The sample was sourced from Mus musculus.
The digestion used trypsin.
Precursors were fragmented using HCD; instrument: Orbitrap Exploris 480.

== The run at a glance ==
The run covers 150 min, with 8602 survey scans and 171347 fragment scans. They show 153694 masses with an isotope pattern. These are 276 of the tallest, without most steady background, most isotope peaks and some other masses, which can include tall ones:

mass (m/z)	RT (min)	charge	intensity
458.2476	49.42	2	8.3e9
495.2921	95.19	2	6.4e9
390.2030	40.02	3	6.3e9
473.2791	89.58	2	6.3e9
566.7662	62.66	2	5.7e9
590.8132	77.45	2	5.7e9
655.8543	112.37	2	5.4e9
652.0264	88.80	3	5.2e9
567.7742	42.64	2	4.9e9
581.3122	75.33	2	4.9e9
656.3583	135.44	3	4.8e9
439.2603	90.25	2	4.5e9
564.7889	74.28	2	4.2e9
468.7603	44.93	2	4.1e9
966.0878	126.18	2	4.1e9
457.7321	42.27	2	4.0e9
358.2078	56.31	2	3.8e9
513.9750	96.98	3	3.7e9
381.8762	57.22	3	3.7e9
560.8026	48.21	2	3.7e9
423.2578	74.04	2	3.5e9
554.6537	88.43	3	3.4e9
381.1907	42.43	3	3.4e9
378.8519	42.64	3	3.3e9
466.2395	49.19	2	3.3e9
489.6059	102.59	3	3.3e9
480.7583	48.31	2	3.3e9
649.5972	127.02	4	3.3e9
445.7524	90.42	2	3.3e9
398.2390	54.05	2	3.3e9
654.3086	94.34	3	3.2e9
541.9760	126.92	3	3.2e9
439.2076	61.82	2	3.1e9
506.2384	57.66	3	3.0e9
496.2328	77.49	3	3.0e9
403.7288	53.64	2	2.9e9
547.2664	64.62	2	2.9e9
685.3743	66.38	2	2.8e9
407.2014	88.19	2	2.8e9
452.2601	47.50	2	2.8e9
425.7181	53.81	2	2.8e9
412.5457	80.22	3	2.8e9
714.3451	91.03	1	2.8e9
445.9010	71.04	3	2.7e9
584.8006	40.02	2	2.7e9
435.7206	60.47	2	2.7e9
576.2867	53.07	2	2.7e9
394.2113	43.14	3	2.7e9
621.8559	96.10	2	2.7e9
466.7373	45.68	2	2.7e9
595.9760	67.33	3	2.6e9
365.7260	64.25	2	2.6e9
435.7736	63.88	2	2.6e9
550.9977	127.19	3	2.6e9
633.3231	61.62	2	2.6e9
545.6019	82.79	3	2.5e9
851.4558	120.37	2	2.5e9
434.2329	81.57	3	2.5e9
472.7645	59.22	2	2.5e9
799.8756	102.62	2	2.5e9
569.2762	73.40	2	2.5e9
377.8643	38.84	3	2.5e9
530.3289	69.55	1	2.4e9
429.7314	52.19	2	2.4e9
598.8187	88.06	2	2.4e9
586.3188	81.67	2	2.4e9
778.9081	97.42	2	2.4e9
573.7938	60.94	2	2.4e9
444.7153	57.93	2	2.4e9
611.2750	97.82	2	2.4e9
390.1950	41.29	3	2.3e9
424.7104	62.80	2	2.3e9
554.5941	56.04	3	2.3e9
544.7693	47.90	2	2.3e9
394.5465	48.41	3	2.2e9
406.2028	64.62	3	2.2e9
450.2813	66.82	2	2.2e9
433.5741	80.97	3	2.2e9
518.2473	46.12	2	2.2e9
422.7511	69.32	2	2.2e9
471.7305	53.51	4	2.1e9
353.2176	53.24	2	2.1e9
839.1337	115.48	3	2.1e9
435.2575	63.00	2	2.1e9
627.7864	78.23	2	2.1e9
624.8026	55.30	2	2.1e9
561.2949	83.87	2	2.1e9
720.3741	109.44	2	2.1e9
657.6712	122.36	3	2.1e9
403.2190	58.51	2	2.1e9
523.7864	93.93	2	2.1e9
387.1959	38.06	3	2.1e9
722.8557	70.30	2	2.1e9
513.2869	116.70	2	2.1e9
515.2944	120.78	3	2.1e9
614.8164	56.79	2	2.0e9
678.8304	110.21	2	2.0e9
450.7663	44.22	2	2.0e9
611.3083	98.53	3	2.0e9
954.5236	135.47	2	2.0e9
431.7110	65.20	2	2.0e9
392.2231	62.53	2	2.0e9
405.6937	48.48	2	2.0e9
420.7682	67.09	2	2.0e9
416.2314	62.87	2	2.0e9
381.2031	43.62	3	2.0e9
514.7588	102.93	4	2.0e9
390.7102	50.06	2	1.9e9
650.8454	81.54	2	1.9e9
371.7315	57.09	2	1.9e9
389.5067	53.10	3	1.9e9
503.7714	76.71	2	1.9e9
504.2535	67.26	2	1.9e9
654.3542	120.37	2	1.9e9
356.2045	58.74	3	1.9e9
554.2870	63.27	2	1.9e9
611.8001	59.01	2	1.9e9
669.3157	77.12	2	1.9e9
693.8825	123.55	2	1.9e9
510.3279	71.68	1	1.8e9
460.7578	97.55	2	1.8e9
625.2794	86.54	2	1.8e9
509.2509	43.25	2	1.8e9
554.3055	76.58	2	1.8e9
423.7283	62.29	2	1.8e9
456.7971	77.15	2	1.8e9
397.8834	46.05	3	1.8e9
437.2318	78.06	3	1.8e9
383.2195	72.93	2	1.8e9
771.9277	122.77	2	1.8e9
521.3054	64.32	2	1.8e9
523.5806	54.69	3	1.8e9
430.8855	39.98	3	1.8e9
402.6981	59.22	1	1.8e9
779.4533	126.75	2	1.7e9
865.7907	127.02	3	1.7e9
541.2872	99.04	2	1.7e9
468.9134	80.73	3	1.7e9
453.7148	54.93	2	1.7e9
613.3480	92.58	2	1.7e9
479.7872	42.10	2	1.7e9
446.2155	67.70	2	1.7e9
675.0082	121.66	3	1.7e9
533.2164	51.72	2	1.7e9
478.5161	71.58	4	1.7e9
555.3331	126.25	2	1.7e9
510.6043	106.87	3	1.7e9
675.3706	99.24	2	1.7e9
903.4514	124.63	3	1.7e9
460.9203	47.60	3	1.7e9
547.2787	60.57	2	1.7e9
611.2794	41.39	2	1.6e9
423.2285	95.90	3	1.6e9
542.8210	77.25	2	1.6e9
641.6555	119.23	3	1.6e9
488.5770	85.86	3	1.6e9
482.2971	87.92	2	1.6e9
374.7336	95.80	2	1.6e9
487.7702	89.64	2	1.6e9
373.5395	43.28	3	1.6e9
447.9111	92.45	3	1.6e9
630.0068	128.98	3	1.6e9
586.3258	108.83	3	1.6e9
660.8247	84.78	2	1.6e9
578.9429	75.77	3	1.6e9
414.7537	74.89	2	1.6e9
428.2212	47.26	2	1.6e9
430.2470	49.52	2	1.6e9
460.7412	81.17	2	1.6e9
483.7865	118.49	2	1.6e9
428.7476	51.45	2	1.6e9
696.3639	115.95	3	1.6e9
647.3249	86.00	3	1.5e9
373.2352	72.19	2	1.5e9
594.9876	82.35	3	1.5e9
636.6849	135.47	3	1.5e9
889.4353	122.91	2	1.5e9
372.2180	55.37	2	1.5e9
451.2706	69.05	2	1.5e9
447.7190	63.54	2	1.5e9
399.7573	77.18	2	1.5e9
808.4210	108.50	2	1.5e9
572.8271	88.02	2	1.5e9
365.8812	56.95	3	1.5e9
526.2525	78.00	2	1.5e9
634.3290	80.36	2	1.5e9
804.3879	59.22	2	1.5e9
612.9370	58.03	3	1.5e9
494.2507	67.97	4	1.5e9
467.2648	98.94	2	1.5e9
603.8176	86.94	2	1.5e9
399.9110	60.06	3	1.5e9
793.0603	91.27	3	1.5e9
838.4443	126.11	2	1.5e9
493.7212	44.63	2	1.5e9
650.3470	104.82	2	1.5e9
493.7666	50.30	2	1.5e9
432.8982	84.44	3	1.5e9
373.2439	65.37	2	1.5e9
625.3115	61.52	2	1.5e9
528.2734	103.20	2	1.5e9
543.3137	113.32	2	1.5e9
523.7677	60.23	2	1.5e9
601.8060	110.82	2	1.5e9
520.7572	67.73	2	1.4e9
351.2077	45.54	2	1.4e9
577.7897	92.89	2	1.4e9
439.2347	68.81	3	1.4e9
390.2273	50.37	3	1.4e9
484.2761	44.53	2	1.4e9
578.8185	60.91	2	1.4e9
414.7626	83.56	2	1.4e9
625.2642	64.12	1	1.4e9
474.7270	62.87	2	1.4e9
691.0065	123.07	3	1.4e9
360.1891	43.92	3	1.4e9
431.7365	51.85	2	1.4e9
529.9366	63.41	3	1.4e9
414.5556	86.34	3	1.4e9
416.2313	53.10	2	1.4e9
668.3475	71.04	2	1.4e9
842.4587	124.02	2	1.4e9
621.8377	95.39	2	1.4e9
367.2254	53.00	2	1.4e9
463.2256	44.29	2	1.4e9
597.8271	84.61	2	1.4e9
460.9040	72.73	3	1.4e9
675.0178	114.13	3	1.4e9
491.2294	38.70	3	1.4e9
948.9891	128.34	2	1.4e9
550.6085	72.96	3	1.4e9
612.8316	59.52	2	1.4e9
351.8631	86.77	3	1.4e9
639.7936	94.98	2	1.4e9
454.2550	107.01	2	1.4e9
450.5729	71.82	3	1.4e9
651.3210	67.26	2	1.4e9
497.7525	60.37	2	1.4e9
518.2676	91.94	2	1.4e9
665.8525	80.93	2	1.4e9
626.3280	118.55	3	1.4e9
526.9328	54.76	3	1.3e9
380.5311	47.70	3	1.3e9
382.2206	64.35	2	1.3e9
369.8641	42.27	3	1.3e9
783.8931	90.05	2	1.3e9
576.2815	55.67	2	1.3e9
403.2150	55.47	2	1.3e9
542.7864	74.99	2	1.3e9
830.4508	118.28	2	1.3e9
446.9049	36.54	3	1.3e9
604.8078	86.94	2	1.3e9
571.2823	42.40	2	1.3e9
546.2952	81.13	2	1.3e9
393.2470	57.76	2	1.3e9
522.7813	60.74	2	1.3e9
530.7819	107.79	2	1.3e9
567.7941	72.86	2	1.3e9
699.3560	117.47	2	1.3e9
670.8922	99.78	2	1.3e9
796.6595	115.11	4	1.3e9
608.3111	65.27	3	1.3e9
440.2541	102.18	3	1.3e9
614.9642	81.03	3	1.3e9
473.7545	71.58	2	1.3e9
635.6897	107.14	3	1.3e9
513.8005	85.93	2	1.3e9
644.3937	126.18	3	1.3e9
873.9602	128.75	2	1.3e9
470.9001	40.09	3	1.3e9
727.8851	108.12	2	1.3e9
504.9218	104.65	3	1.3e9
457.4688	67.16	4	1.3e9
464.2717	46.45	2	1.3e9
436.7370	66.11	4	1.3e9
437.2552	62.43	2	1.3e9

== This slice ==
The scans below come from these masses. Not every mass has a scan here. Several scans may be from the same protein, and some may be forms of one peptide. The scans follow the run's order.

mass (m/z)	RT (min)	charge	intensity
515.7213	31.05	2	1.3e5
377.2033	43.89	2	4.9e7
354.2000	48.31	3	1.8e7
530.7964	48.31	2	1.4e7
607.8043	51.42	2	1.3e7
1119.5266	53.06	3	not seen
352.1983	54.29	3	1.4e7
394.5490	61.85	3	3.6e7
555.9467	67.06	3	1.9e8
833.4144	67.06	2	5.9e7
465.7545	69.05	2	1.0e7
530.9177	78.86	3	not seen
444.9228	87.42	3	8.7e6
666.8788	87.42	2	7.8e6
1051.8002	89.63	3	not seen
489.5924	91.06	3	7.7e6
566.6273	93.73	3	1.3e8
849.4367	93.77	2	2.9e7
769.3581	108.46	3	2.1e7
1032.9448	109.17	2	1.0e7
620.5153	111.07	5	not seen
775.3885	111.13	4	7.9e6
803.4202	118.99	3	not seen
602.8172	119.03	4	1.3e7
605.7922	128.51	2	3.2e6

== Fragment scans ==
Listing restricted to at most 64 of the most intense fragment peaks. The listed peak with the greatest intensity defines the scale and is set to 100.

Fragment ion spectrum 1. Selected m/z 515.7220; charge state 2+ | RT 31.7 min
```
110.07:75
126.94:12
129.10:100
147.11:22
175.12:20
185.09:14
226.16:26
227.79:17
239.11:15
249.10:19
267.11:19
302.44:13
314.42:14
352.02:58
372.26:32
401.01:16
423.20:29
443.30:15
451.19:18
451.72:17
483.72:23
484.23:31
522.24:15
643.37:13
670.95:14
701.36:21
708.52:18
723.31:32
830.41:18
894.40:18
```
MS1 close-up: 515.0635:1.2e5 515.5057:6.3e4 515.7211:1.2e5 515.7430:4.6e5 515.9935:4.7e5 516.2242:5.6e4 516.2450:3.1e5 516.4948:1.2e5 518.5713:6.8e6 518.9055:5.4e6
Best candidate: no confident match

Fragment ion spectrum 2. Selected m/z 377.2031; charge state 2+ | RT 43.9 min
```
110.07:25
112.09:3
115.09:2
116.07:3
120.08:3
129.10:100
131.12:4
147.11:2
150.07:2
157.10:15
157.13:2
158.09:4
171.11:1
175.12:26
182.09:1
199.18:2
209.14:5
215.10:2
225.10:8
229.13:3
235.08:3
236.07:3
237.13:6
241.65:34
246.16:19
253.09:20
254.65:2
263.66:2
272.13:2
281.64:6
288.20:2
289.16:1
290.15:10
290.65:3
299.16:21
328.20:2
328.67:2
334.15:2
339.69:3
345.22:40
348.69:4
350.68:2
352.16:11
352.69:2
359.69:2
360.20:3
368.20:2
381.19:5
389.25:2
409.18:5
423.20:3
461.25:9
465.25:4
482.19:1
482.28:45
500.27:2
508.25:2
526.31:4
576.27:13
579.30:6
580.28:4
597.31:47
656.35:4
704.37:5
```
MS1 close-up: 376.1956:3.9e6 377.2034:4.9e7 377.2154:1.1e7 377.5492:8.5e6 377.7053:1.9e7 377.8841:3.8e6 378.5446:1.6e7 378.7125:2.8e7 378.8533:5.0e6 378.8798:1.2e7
Best candidate: GVDHVAR (70%)
Assignments:
110.07,immonium H
112.09,immonium R-NH3
129.10,a2
157.10,b2
158.09,y1-NH3
171.11,int VA
175.12,y1
209.14,int HV-CO
215.10,int VD
225.10,int DH-CO
229.13,y2-NH3
237.13,int HV
241.65,y4++
246.16,y2
253.09,int DH
299.16,y5++
328.20,y3-NH3
339.69,y6-H2O++
345.22,y3
348.69,y6++
352.16,int VDH
368.20,parent-H2O++
381.19,a4
409.18,b4
423.20,int DHVA
465.25,y4-NH3
482.28,y4
508.25,b5
580.28,y5-NH3
597.31,y5

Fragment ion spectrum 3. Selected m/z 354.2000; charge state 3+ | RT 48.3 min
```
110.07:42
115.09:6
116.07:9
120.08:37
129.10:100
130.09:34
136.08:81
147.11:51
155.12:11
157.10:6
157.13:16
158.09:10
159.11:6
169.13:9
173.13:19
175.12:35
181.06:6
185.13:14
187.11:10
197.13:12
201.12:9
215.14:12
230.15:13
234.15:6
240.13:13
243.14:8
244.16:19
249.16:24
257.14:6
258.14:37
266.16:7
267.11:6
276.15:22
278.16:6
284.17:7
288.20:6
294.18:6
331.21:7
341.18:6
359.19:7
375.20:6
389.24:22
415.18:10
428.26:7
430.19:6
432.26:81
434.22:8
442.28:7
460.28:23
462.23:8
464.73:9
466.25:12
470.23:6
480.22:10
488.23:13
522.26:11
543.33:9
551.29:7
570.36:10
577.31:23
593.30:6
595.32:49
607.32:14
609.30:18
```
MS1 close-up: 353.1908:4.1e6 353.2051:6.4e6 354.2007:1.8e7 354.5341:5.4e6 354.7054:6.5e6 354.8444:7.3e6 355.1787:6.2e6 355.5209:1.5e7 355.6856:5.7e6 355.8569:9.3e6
Best candidate: TKEELALEK (99%)
Assignments:
129.10,y1-H2O
130.09,y1-NH3
147.11,y1
230.15,b2
258.14,y2-H2O
276.15,y2
341.18,b3-H2O
359.19,b3
389.24,y3
460.28,y4
470.23,b4-H2O
488.23,b4

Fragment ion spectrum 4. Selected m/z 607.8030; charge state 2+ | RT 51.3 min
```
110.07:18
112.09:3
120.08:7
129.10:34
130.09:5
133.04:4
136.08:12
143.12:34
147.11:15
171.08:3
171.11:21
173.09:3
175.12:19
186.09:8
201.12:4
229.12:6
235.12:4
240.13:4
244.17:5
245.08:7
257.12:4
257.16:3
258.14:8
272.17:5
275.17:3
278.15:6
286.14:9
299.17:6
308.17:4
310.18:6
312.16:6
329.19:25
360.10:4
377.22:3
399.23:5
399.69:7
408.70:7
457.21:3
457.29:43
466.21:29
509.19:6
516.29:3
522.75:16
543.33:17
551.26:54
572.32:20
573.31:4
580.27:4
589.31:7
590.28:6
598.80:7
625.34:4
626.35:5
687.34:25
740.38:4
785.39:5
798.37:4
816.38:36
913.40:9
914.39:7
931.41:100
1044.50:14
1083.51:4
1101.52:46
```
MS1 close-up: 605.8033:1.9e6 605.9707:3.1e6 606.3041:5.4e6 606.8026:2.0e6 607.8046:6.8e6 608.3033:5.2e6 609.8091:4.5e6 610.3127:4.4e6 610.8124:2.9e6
Best candidate: IGIDEDDKGPR (99%)
Assignments:
112.09,immonium R-NH3
143.12,a2
171.11,b2
175.12,y1
201.12,int ID-CO
229.12,int ID
245.08,int DE
272.17,y2
286.14,int GID
329.19,y3
360.10,int DED
399.23,b4
399.69,y7-H2O++
408.70,y7++
457.21,y8-H2O++
457.29,y4
466.21,y8++
522.75,y9++
551.26,y10++
572.32,y5
598.80,parent-H2O++
687.34,y6
798.37,y7-H2O
816.38,y7
913.40,y8-H2O
914.39,y8-NH3
931.41,y8
1044.50,y9
1083.51,y10-H2O
1101.52,y10

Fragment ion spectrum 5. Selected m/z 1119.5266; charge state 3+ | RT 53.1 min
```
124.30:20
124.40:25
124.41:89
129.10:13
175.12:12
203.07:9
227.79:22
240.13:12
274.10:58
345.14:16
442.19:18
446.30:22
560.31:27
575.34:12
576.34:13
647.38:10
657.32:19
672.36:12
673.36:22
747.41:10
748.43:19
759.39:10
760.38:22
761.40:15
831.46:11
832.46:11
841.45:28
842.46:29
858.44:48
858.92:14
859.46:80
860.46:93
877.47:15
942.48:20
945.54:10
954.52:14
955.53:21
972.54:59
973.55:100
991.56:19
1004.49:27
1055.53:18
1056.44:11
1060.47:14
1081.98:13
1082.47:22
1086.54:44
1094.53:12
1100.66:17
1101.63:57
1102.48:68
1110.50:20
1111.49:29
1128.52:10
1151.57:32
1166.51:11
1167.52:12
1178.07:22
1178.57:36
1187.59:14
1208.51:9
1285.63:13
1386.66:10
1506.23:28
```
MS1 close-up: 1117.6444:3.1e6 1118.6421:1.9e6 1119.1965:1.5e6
Best candidate: not identified

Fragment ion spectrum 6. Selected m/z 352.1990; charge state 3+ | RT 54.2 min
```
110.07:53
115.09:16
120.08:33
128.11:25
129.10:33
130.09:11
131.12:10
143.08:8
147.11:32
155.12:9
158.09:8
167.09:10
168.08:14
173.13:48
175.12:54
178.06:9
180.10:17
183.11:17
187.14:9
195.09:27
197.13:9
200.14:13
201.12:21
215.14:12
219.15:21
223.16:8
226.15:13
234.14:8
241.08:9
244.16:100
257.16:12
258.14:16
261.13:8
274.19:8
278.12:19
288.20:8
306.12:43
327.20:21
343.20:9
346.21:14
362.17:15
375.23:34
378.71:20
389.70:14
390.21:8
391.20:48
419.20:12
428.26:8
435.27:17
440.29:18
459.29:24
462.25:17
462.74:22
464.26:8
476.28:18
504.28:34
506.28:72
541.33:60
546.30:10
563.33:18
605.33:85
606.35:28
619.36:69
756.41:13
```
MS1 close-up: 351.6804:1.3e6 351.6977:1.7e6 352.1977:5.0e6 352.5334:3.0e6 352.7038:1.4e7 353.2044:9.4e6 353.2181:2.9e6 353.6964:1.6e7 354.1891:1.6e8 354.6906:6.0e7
Best candidate: LQGHLMTVR (99%)
Assignments:
110.07,immonium H
158.09,y1-NH3
175.12,y1
257.16,y2-NH3
274.19,y2
375.23,y3
378.71,y6++
391.20,b7++
419.20,b4-NH3
462.25,y8-H2O++
462.74,y8-NH3++
506.28,y4
619.36,y5
756.41,y6

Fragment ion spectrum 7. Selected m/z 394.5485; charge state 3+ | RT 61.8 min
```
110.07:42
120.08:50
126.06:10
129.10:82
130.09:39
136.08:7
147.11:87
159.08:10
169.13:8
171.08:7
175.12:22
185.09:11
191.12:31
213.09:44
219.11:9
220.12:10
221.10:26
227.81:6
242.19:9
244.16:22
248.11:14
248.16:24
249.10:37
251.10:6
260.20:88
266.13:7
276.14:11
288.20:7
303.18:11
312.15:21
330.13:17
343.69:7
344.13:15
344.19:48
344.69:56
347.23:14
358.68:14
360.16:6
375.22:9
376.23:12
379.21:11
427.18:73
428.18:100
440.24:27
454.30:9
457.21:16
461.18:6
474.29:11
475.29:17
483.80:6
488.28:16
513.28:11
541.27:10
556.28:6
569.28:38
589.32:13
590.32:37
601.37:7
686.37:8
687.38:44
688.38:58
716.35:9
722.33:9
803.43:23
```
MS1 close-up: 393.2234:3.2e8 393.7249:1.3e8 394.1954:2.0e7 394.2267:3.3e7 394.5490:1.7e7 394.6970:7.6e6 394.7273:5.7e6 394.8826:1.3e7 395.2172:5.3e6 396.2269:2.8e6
Best candidate: LQHPDMLVTK (99%)
Assignments:
110.07,immonium H
129.10,y1-H2O
130.09,y1-NH3
147.11,y1
248.16,y2
344.13,int PDM
344.69,y6-H2O++
347.23,y3
360.16,int DML
379.21,b3
457.21,int PDML
556.28,int PDMLV
688.38,y6-H2O
722.33,b6
803.43,y7

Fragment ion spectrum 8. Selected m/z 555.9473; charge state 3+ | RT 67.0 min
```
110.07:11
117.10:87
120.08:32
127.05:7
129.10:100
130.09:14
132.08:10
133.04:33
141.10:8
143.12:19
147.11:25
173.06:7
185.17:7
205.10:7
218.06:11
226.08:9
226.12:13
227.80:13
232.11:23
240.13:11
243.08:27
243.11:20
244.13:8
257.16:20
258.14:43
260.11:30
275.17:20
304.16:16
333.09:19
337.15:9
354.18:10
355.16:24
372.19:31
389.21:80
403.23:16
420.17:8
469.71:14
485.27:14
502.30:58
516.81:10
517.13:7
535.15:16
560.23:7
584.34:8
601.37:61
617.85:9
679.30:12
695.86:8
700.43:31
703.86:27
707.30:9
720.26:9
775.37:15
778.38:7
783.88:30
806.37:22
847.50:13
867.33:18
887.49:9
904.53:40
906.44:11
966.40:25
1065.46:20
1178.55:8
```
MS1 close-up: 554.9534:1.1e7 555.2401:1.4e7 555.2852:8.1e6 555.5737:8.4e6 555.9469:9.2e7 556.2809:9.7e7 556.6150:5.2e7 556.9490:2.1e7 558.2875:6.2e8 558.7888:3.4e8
Best candidate: VC[+57.0215]GDSDKGFVVINQK (99%)
Assignments:
120.08,immonium F
129.10,y1-H2O
130.09,y1-NH3
133.04,immonium C(cam)
147.11,y1
173.06,int GD
205.10,int GF
218.06,int C[+57.0215]G
232.11,a2
243.11,int NQ
244.13,int DK
257.16,y2-H2O
258.14,y2-NH3
260.11,b2
275.17,y2
304.16,int GFV
333.09,int C[+57.0215]GD
372.19,y3-NH3
389.21,y3
403.23,int GFVV
485.27,y4-NH3
502.30,y4
516.81,y9++
584.34,y5-NH3
601.37,y5
617.85,y11++
700.43,y6
703.86,y13++
775.37,y14-NH3++
783.88,y14++
847.50,y7
887.49,y8-NH3
904.53,y8
966.40,b9
1065.46,b10

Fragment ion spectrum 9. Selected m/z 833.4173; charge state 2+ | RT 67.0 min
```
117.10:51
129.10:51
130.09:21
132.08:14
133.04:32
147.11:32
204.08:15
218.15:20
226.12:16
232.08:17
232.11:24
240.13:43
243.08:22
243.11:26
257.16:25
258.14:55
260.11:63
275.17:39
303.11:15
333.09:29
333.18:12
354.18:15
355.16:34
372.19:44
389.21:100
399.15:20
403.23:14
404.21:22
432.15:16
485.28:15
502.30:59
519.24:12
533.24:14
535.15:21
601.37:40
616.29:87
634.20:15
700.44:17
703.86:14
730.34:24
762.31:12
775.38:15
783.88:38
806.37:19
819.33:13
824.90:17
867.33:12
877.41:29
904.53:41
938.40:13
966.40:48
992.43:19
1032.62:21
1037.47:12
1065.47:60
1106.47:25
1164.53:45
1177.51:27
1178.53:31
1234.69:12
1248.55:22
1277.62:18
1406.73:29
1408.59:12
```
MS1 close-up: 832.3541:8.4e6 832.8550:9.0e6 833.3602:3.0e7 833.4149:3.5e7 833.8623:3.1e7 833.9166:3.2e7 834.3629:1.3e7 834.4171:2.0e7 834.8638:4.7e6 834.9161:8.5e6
Same neutral mass as scan 8, at another charge and at about the same time. Shared peaks include scan 8's y2, y3, y4, y5, y6, y8, y13++ and y14++.
Best candidate: VC[+57.0215]GDSDKGFVVINQK (99%)
Assignments:
129.10,y1-H2O
130.09,y1-NH3
133.04,immonium C(cam)
147.11,y1
232.11,a2
243.11,int NQ
257.16,y2-H2O
258.14,y2-NH3
260.11,b2
275.17,y2
333.09,int C[+57.0215]GD
372.19,y3-NH3
389.21,y3
403.23,int GFVV
432.15,b4
485.28,y4-NH3
502.30,y4
533.24,b10++
601.37,y5
700.44,y6
703.86,y13++
762.31,b7
783.88,y14++
819.33,b8
824.90,parent-NH3++
904.53,y8
938.40,a9
966.40,b9
1032.62,y9
1037.47,a10
1065.47,b10
1164.53,b11
1234.69,y11
1277.62,b12
1406.73,y13
Another precursor seems to contribute: GTVC[+57.0215]AANDFNPDADAK/2 at m/z 833.36, with y2 218.15, y3 333.18, y4 404.21, y5 519.24, y6 616.29, y7 730.34, y8 877.41, y9 992.43, y10 1106.47, y11 1177.51, y12 1248.55

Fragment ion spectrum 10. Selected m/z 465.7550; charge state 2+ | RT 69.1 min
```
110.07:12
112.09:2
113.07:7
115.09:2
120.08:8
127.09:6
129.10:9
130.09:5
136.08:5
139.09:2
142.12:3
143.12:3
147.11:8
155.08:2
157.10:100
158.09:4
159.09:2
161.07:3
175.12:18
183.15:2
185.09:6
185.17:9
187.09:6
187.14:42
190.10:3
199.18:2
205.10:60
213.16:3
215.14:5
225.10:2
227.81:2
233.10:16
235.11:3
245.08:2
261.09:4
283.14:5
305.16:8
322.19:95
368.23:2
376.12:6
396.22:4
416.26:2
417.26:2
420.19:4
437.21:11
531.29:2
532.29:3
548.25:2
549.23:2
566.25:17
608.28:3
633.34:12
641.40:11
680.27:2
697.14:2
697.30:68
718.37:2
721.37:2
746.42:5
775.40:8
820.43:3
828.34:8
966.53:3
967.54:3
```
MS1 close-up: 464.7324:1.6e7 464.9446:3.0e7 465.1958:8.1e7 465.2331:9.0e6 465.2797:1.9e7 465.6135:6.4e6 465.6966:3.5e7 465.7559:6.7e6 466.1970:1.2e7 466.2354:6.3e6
Best candidate: SPLPVDFR (95%)
Assignments:
112.09,immonium R-NH3
120.08,immonium F
157.10,a2
158.09,y1-NH3
175.12,y1
185.09,b2
305.16,y2-NH3
322.19,y2
420.19,y3-NH3
437.21,y3
633.34,y5
746.42,y6

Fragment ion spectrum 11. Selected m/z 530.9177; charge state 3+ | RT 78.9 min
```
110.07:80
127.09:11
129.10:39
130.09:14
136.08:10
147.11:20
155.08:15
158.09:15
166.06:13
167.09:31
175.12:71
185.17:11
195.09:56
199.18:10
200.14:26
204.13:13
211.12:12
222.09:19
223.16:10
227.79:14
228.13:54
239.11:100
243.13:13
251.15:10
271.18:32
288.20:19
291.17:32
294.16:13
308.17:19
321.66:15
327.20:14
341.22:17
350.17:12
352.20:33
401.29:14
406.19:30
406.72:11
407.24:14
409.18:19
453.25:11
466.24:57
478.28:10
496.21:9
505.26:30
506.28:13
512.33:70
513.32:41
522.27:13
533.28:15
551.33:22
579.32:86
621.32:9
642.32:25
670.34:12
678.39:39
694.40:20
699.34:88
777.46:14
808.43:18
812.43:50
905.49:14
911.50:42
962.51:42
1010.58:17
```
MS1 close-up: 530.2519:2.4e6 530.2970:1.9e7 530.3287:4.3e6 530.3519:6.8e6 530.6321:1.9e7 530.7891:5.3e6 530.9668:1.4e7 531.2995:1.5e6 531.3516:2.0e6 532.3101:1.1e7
Best candidate: not identified

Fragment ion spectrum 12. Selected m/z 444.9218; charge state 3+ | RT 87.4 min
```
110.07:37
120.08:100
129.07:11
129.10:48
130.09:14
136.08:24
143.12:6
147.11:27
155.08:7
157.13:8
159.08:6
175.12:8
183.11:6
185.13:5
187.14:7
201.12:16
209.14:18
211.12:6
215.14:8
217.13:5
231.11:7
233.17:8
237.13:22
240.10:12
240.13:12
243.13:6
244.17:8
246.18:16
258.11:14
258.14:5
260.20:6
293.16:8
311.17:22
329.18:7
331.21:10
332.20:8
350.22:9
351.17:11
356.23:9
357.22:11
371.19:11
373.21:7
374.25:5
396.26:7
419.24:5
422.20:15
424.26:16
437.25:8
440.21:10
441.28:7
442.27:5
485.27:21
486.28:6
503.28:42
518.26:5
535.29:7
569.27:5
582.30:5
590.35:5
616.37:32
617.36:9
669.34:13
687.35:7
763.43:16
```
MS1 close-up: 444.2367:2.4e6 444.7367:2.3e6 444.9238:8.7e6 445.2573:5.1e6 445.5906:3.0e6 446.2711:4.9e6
Best candidate: EKALQFLEQVK (99%)
Assignments:
120.08,immonium F
129.10,y1-H2O
130.09,y1-NH3
147.11,y1
157.13,int AL-CO
185.13,int AL
215.14,int LE-CO
240.10,int EQ-H2O
240.13,b2-H2O
243.13,int LE
246.18,y2
258.11,int EQ
258.14,b2
311.17,b3-H2O
329.18,b3
356.23,y3-H2O
424.26,b4-H2O
437.25,y7-H2O++
441.28,int KALQ
485.27,y4-H2O
503.28,y4
518.26,int QFLE
535.29,b9-H2O++
616.37,y5
763.43,y6

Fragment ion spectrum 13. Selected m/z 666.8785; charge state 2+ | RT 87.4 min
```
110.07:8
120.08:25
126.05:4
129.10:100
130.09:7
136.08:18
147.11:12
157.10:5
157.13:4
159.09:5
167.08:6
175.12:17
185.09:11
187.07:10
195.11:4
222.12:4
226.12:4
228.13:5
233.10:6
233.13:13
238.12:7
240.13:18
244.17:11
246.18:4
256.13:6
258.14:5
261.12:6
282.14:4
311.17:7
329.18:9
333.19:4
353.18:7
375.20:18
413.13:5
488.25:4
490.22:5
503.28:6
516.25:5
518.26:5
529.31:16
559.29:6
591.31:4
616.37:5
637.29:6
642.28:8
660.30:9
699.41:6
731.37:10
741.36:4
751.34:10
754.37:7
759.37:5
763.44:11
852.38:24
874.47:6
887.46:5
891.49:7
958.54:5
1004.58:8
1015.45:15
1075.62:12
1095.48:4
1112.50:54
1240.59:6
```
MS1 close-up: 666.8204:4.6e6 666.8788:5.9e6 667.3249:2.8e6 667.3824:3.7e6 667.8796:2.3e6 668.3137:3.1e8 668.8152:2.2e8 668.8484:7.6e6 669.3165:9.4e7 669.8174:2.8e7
The same neutral mass as scan 12, at another charge and at about the same time. Recurring here: that scan's b2, b3, y1, y2, y4 and y6.
Best candidate: EKALQFLEQVK (99%)
Assignments:
120.08,immonium F
129.10,y1-H2O
130.09,y1-NH3
147.11,y1
240.13,b2-H2O
246.18,y2
258.14,b2
311.17,b3-H2O
329.18,b3
503.28,y4
518.26,int QFLE
529.31,y9-H2O++
763.44,y6
874.47,y7-NH3
891.49,y7
1004.58,y8
1075.62,y9

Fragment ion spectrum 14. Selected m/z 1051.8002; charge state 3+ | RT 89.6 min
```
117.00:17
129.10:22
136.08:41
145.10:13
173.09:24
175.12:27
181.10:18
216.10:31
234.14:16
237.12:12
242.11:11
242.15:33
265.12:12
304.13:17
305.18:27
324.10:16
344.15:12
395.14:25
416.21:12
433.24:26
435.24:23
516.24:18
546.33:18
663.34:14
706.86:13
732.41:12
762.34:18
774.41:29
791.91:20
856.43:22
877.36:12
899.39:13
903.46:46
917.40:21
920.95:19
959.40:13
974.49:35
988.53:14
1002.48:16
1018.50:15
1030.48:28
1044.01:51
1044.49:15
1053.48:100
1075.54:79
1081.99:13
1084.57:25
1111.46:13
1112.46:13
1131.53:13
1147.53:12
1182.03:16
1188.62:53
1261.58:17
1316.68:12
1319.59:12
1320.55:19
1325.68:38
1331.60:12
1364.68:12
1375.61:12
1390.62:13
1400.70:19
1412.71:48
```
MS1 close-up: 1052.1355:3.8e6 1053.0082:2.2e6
Best candidate: ATSQQFEAEAADEKDAAENEDGNWLQASK (90%)
Assignments:
129.10,y1-H2O
145.10,a2
173.09,b2
234.14,y2
242.11,b3-H2O
305.18,y3
344.15,int SQQ
416.21,y4-NH3
433.24,y4
516.24,b5
546.33,y5
732.41,y6
903.46,y8
1018.50,y9
1147.53,y10
1261.58,y11
1319.59,y24++
1390.62,y12

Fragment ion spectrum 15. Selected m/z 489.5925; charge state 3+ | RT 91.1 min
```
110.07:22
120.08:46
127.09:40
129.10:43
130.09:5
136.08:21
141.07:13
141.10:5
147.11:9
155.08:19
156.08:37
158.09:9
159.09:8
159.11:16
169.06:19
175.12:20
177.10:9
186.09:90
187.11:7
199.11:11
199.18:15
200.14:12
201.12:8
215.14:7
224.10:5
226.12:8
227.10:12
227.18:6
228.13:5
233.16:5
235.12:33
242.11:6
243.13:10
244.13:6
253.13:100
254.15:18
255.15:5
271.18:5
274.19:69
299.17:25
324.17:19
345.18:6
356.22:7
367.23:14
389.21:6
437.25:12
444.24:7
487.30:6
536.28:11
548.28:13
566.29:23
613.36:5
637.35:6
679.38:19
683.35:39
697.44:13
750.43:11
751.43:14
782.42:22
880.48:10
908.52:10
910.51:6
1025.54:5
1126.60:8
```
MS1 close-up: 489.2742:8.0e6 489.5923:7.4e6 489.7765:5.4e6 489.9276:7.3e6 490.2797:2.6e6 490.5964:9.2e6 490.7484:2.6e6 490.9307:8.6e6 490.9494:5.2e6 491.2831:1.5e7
Best candidate: GPSVTDKVFFDVR (99%)
Assignments:
120.08,immonium F
127.09,a2
155.08,b2
158.09,y1-NH3
175.12,y1
224.10,b3-H2O
242.11,b3
274.19,y2
345.18,int TDK
389.21,y3
444.24,int VTDK
536.28,y4
683.35,y5
782.42,y6
910.51,y7
1025.54,y8
1126.60,y9

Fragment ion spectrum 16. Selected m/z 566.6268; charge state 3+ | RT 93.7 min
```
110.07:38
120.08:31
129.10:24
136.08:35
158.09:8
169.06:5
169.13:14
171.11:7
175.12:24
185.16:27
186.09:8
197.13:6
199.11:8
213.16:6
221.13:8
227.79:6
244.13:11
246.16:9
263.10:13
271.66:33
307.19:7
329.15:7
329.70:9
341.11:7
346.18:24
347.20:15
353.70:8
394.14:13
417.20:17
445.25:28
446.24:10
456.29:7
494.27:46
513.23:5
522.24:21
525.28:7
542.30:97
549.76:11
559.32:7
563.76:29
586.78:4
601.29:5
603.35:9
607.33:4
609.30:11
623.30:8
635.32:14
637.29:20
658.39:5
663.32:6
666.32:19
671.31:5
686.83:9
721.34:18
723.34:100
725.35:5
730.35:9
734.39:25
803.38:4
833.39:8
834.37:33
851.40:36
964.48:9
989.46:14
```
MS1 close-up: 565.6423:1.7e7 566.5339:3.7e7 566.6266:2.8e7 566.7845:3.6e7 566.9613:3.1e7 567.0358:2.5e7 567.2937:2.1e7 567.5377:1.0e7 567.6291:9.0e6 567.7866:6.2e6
Best candidate: VIKDFMIQGGDFTAR (99%)
Assignments:
120.08,immonium F
158.09,y1-NH3
175.12,y1
185.16,a2
186.09,int QG
213.16,b2
244.13,int KD
246.16,y2
263.10,int DF
347.20,y3
394.14,int DFM
417.20,y8-H2O++
456.29,b4
494.27,y4
522.24,int KDFM
603.35,b5
609.30,y5
666.32,y6
723.34,y7
734.39,b6
833.39,y8-H2O
834.37,y8-NH3
851.40,y8
964.48,y9
Another precursor seems to contribute: TPAKEEDAFHFVSYVPVNGR/4 at m/z 566.53, with b2 199.11, y3 346.18, y4 445.25, y5 542.30, b9 989.46

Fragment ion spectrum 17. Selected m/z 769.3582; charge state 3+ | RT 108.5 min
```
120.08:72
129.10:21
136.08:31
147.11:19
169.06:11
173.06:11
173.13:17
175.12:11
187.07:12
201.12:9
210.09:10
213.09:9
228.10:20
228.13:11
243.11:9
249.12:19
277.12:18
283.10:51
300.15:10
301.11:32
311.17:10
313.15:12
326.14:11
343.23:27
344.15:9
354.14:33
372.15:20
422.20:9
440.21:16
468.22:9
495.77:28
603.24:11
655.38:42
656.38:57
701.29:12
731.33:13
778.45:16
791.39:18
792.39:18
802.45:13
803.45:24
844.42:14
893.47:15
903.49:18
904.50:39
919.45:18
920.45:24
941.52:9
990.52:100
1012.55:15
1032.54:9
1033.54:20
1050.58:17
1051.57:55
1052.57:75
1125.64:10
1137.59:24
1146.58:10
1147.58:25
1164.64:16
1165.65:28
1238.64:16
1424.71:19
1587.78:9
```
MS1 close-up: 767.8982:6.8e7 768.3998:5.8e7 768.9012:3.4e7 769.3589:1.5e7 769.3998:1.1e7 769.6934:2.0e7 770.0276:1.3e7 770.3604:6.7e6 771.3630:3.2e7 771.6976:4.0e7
Best candidate: DGTGGMSIYGETFPDENFKLK (90%)
Assignments:
120.08,immonium F
129.10,y1-H2O
136.08,immonium Y
147.11,y1
173.06,b2
495.77,y8++
603.24,int PDENF
701.29,b8-H2O
731.33,int PDENFK
778.45,y6
893.47,y7
990.52,y8
1137.59,y9
1238.64,y10
1424.71,y12
1587.78,y13

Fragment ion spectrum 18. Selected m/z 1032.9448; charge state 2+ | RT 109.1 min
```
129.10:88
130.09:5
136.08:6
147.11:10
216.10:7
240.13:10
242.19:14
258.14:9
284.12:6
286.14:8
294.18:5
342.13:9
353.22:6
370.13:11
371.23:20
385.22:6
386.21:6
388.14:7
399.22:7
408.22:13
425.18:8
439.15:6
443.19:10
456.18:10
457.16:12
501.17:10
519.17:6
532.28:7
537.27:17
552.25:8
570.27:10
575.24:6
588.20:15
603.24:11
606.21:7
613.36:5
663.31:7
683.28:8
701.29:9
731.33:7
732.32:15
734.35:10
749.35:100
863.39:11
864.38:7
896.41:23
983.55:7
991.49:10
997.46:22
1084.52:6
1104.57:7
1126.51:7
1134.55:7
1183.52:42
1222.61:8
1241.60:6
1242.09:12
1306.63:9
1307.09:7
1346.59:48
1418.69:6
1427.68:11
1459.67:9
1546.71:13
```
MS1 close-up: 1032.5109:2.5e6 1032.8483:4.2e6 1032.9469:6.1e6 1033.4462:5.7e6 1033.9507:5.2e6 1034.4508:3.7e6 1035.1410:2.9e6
Compared with scan 17, the neutral mass is about 241.18 Da lighter. The peaks in common include that scan's y1. Shifted by that mass: scan 17's y6 to 537.27 (y4 here), y8 to 749.35 (y6 here), y9 to 896.41 (y7 here), y10 to 997.46 (y8 here), y12 to 1183.52 (y10 here).
Best candidate: DGTGGMSIYGETFPDENFK (99%)
Assignments:
129.10,y1-H2O
130.09,y1-NH3
136.08,immonium Y
147.11,y1
216.10,int GTG
294.18,y2
342.13,int PDE
370.13,b5-H2O
388.14,b5
408.22,y3
501.17,b6-H2O
537.27,y4
588.20,b7-H2O
603.24,int PDENF
606.21,b7
701.29,b8-H2O
731.33,y6-H2O
732.32,y6-NH3
749.35,y6
896.41,y7
997.46,y8
1126.51,y9
1183.52,y10
1346.59,y11
1459.67,y12
1546.71,y13

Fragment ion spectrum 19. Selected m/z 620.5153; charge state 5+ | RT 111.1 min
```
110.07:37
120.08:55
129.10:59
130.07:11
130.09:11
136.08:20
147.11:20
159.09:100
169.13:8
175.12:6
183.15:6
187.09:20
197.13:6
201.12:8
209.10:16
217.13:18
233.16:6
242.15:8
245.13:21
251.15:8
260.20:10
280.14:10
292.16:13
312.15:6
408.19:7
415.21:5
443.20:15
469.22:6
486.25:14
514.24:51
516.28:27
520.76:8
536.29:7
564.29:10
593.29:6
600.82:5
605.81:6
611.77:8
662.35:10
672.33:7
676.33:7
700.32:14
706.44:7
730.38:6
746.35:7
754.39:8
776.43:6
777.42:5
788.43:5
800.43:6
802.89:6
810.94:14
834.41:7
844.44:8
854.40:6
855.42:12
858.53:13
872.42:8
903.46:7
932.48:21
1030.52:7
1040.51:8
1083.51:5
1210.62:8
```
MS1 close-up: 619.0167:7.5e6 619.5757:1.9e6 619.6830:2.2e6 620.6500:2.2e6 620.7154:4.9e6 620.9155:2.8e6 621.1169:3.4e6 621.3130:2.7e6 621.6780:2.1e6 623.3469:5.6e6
Best candidate: HAAYAWPFYKPVDASALGLHDYHDIIK (99%)
Assignments:
110.07,immonium H
120.08,immonium F
129.10,y1-H2O
130.09,y1-NH3
136.08,immonium Y
147.11,y1
159.09,immonium W
169.13,int PV-CO
197.13,int PV
209.10,b2
217.13,int PF-CO
242.15,int ALG
245.13,int PF
251.15,int LH
260.20,y2
280.14,b3
292.16,int YK
312.15,int PVD
408.19,int PFY
415.21,a4
443.20,b4
486.25,a5
514.24,b5
520.76,y8++
536.29,int PFYK
605.81,y10++
672.33,a6
700.32,b6
788.43,y6
834.41,y15++
903.46,y7
932.48,y17++
1040.51,y8
1210.62,y10

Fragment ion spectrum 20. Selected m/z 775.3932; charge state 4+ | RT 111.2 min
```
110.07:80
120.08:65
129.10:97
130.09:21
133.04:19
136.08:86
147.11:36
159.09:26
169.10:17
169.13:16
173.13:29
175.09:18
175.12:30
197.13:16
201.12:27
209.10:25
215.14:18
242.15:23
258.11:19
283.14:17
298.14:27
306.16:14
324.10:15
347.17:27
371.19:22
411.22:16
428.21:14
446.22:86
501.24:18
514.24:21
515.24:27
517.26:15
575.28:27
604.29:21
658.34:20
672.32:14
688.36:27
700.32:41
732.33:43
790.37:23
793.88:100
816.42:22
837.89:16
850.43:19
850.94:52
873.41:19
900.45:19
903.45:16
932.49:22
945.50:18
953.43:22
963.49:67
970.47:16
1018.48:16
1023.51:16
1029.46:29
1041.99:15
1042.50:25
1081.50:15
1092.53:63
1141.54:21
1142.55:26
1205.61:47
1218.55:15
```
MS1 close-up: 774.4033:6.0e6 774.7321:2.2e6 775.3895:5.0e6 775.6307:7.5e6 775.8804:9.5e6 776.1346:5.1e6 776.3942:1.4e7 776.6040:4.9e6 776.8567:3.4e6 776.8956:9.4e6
The same neutral mass as scan 19, at another charge and at about the same time. The peaks in common include that scan's b2, b5, b6, y1, y7 and y17++.
Best candidate: HAAYAWPFYKPVDASALGLHDYHDIIK (60%)
Assignments:
110.07,immonium H
120.08,immonium F
129.10,y1-H2O
130.09,y1-NH3
136.08,immonium Y
147.11,y1
159.09,immonium W
209.10,b2
242.15,int ALG
514.24,b5
672.32,a6
700.32,b6
903.45,y7
932.49,y17++

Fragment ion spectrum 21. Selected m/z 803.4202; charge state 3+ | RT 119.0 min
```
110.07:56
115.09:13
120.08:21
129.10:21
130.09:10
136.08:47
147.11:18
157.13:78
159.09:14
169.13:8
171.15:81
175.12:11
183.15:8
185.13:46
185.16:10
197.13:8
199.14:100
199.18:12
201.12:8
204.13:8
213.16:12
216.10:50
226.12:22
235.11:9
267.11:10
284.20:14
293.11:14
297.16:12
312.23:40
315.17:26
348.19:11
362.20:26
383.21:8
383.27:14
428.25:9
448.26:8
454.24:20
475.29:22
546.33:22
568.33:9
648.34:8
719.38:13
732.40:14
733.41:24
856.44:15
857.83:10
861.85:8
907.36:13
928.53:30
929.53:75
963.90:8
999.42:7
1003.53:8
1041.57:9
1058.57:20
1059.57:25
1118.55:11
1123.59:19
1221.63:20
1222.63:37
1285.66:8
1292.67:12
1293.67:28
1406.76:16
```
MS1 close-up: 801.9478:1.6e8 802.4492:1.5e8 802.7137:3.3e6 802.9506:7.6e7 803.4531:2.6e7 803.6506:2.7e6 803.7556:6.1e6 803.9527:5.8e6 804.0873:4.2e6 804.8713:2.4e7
Best candidate: SQVLLSLHEMFPAVHAAEMAVK (90%)
Assignments:
110.07,immonium H
120.08,immonium F
129.10,y1-H2O
130.09,y1-NH3
147.11,y1
216.10,b2
297.16,b3-H2O
315.17,b3
428.25,b4
448.26,y4
648.34,y6
719.38,y7
856.44,y8
1123.59,y11
1285.66,b11

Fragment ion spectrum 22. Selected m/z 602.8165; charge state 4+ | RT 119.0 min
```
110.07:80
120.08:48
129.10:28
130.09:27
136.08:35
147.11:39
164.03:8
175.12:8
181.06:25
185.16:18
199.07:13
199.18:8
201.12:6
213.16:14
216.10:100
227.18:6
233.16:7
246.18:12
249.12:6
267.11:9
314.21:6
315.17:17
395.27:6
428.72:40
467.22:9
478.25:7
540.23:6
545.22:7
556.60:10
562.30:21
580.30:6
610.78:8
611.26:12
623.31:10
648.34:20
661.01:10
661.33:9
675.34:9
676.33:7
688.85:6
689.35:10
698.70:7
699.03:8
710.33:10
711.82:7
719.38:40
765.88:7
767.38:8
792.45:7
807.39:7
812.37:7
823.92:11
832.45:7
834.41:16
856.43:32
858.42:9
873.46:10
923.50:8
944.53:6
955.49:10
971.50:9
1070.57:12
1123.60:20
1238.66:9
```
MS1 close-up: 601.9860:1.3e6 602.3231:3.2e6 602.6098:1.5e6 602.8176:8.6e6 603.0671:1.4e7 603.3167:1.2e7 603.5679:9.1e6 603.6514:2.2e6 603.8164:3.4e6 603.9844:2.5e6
Same neutral mass as scan 21, in a different charge state and at about the same time. Recurring here: scan 21's b2, b3, y1, y6, y7, y8 and y11.
Best candidate: SQVLLSLHEMFPAVHAAEMAVK (99%)
Assignments:
110.07,immonium H
120.08,immonium F
129.10,y1-H2O
130.09,y1-NH3
147.11,y1
185.16,int VL-CO
199.07,b2-NH3
199.18,int LL-CO
201.12,int LS
213.16,int VL
216.10,b2
227.18,int LL
246.18,y2
267.11,int HE
314.21,int LLS
315.17,b3
428.72,y8++
467.22,int SLHE
478.25,y9++
556.60,y15+++
562.30,y11++
623.31,y17+++
648.34,y6
661.01,y18+++
698.70,y19+++
719.38,y7
765.88,y14++
834.41,y15++
856.43,y8
955.49,y9
1123.60,y11

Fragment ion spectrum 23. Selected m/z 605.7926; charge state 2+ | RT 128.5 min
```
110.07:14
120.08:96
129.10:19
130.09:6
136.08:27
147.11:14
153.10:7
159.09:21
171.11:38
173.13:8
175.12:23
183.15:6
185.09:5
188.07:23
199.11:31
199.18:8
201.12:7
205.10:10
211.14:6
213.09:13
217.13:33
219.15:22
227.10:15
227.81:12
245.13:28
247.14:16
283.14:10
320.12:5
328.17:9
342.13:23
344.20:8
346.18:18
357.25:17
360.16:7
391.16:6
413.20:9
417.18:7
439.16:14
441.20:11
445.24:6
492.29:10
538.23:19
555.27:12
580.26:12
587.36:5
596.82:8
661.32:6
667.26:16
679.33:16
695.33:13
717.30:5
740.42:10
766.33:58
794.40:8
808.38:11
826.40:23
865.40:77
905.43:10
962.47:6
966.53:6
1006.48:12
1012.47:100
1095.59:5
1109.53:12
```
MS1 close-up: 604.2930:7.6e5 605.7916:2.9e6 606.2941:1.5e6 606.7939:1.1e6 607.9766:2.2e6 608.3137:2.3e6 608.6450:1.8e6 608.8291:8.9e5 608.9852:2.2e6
Best candidate: TPFVVEVPDW with a sodium ion in place of a proton (+21.982 Da); the site is not settled (90%)
Assignments:
120.08,immonium F
159.09,immonium W
171.11,a2
185.09,int PD-CO
199.11,b2
205.10,y1
213.09,int PD
217.13,int PF-CO
219.15,int FV-CO
245.13,int PF
247.14,int FV
320.12,y2
328.17,b3-H2O
344.20,int PFV
346.18,b3
417.18,y3
445.24,b4
667.26,y5
695.33,b6
766.33,y6
794.40,b7
865.40,y7
1006.48,b9
1012.47,y8
1109.53,y9

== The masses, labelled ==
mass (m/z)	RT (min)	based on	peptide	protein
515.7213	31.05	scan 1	unassigned	-
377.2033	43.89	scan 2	GVDHVAR (uncertain)	-
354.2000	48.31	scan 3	TKEELALEK	Brd2
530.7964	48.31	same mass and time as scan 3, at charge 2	TKEELALEK	Brd2
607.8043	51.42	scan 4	IGIDEDDKGPR	Brd2
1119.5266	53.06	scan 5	unassigned	-
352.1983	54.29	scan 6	LQGHLMTVR	Thbd
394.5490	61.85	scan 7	LQHPDMLVTK	Epb41l1
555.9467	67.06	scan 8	VC[+57.0215]GDSDKGFVVINQK	Cct6a
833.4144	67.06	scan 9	VC[+57.0215]GDSDKGFVVINQK	Cct6a
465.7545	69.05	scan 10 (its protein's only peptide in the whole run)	SPLPVDFR	Alkbh1 (rests on one peptide)
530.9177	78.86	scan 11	unassigned	-
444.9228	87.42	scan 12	EKALQFLEQVK	Cct6a
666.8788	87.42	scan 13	EKALQFLEQVK	Cct6a
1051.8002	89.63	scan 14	ATSQQFEAEAADEKDAAENEDGNWLQASK	Ttc33
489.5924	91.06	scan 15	GPSVTDKVFFDVR	Ppic
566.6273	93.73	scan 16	VIKDFMIQGGDFTAR	Ppic
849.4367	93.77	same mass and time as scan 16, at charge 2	VIKDFMIQGGDFTAR	Ppic
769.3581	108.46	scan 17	DGTGGMSIYGETFPDENFKLK	Ppic
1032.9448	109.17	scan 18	DGTGGMSIYGETFPDENFK	Ppic
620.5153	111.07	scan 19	HAAYAWPFYKPVDASALGLHDYHDIIK	Brd2
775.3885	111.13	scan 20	HAAYAWPFYKPVDASALGLHDYHDIIK (uncertain)	Brd2, if the peptide is right
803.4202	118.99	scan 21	SQVLLSLHEMFPAVHAAEMAVK	Ttc33
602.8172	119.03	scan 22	SQVLLSLHEMFPAVHAAEMAVK	Ttc33
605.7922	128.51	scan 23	TPFVVEVPDW plus a sodium ion in place of a proton (+21.982 Da), site not determined	Ppic

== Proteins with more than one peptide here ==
- Scans 3, 4 and 19: 3 peptides of Bromodomain-containing protein 2 (Brd2, Q7JJ13). These scans cover residues 364-390, 565-575 and 722-730 of its 798 residues. Scan 20 may belong here too.
- Scans 8, 9, 12 and 13: 2 peptides of T-complex protein 1 subunit zeta (Cct6a, P80317). These scans cover residues 128-138 and 281-295 of its 531 residues.
- Scans 14, 21 and 22: 2 peptides of Tetratricopeptide repeat protein 33 (Ttc33, Q9D6K7). These scans cover residues 17-45 and 100-121 of its 262 residues.
- Scans 15, 16, 17, 18 and 23: 5 peptides of Peptidyl-prolyl cis-trans isomerase C (Ppic, P30412). These scans cover residues 33-45, 90-125 and 203-212 of its 212 residues.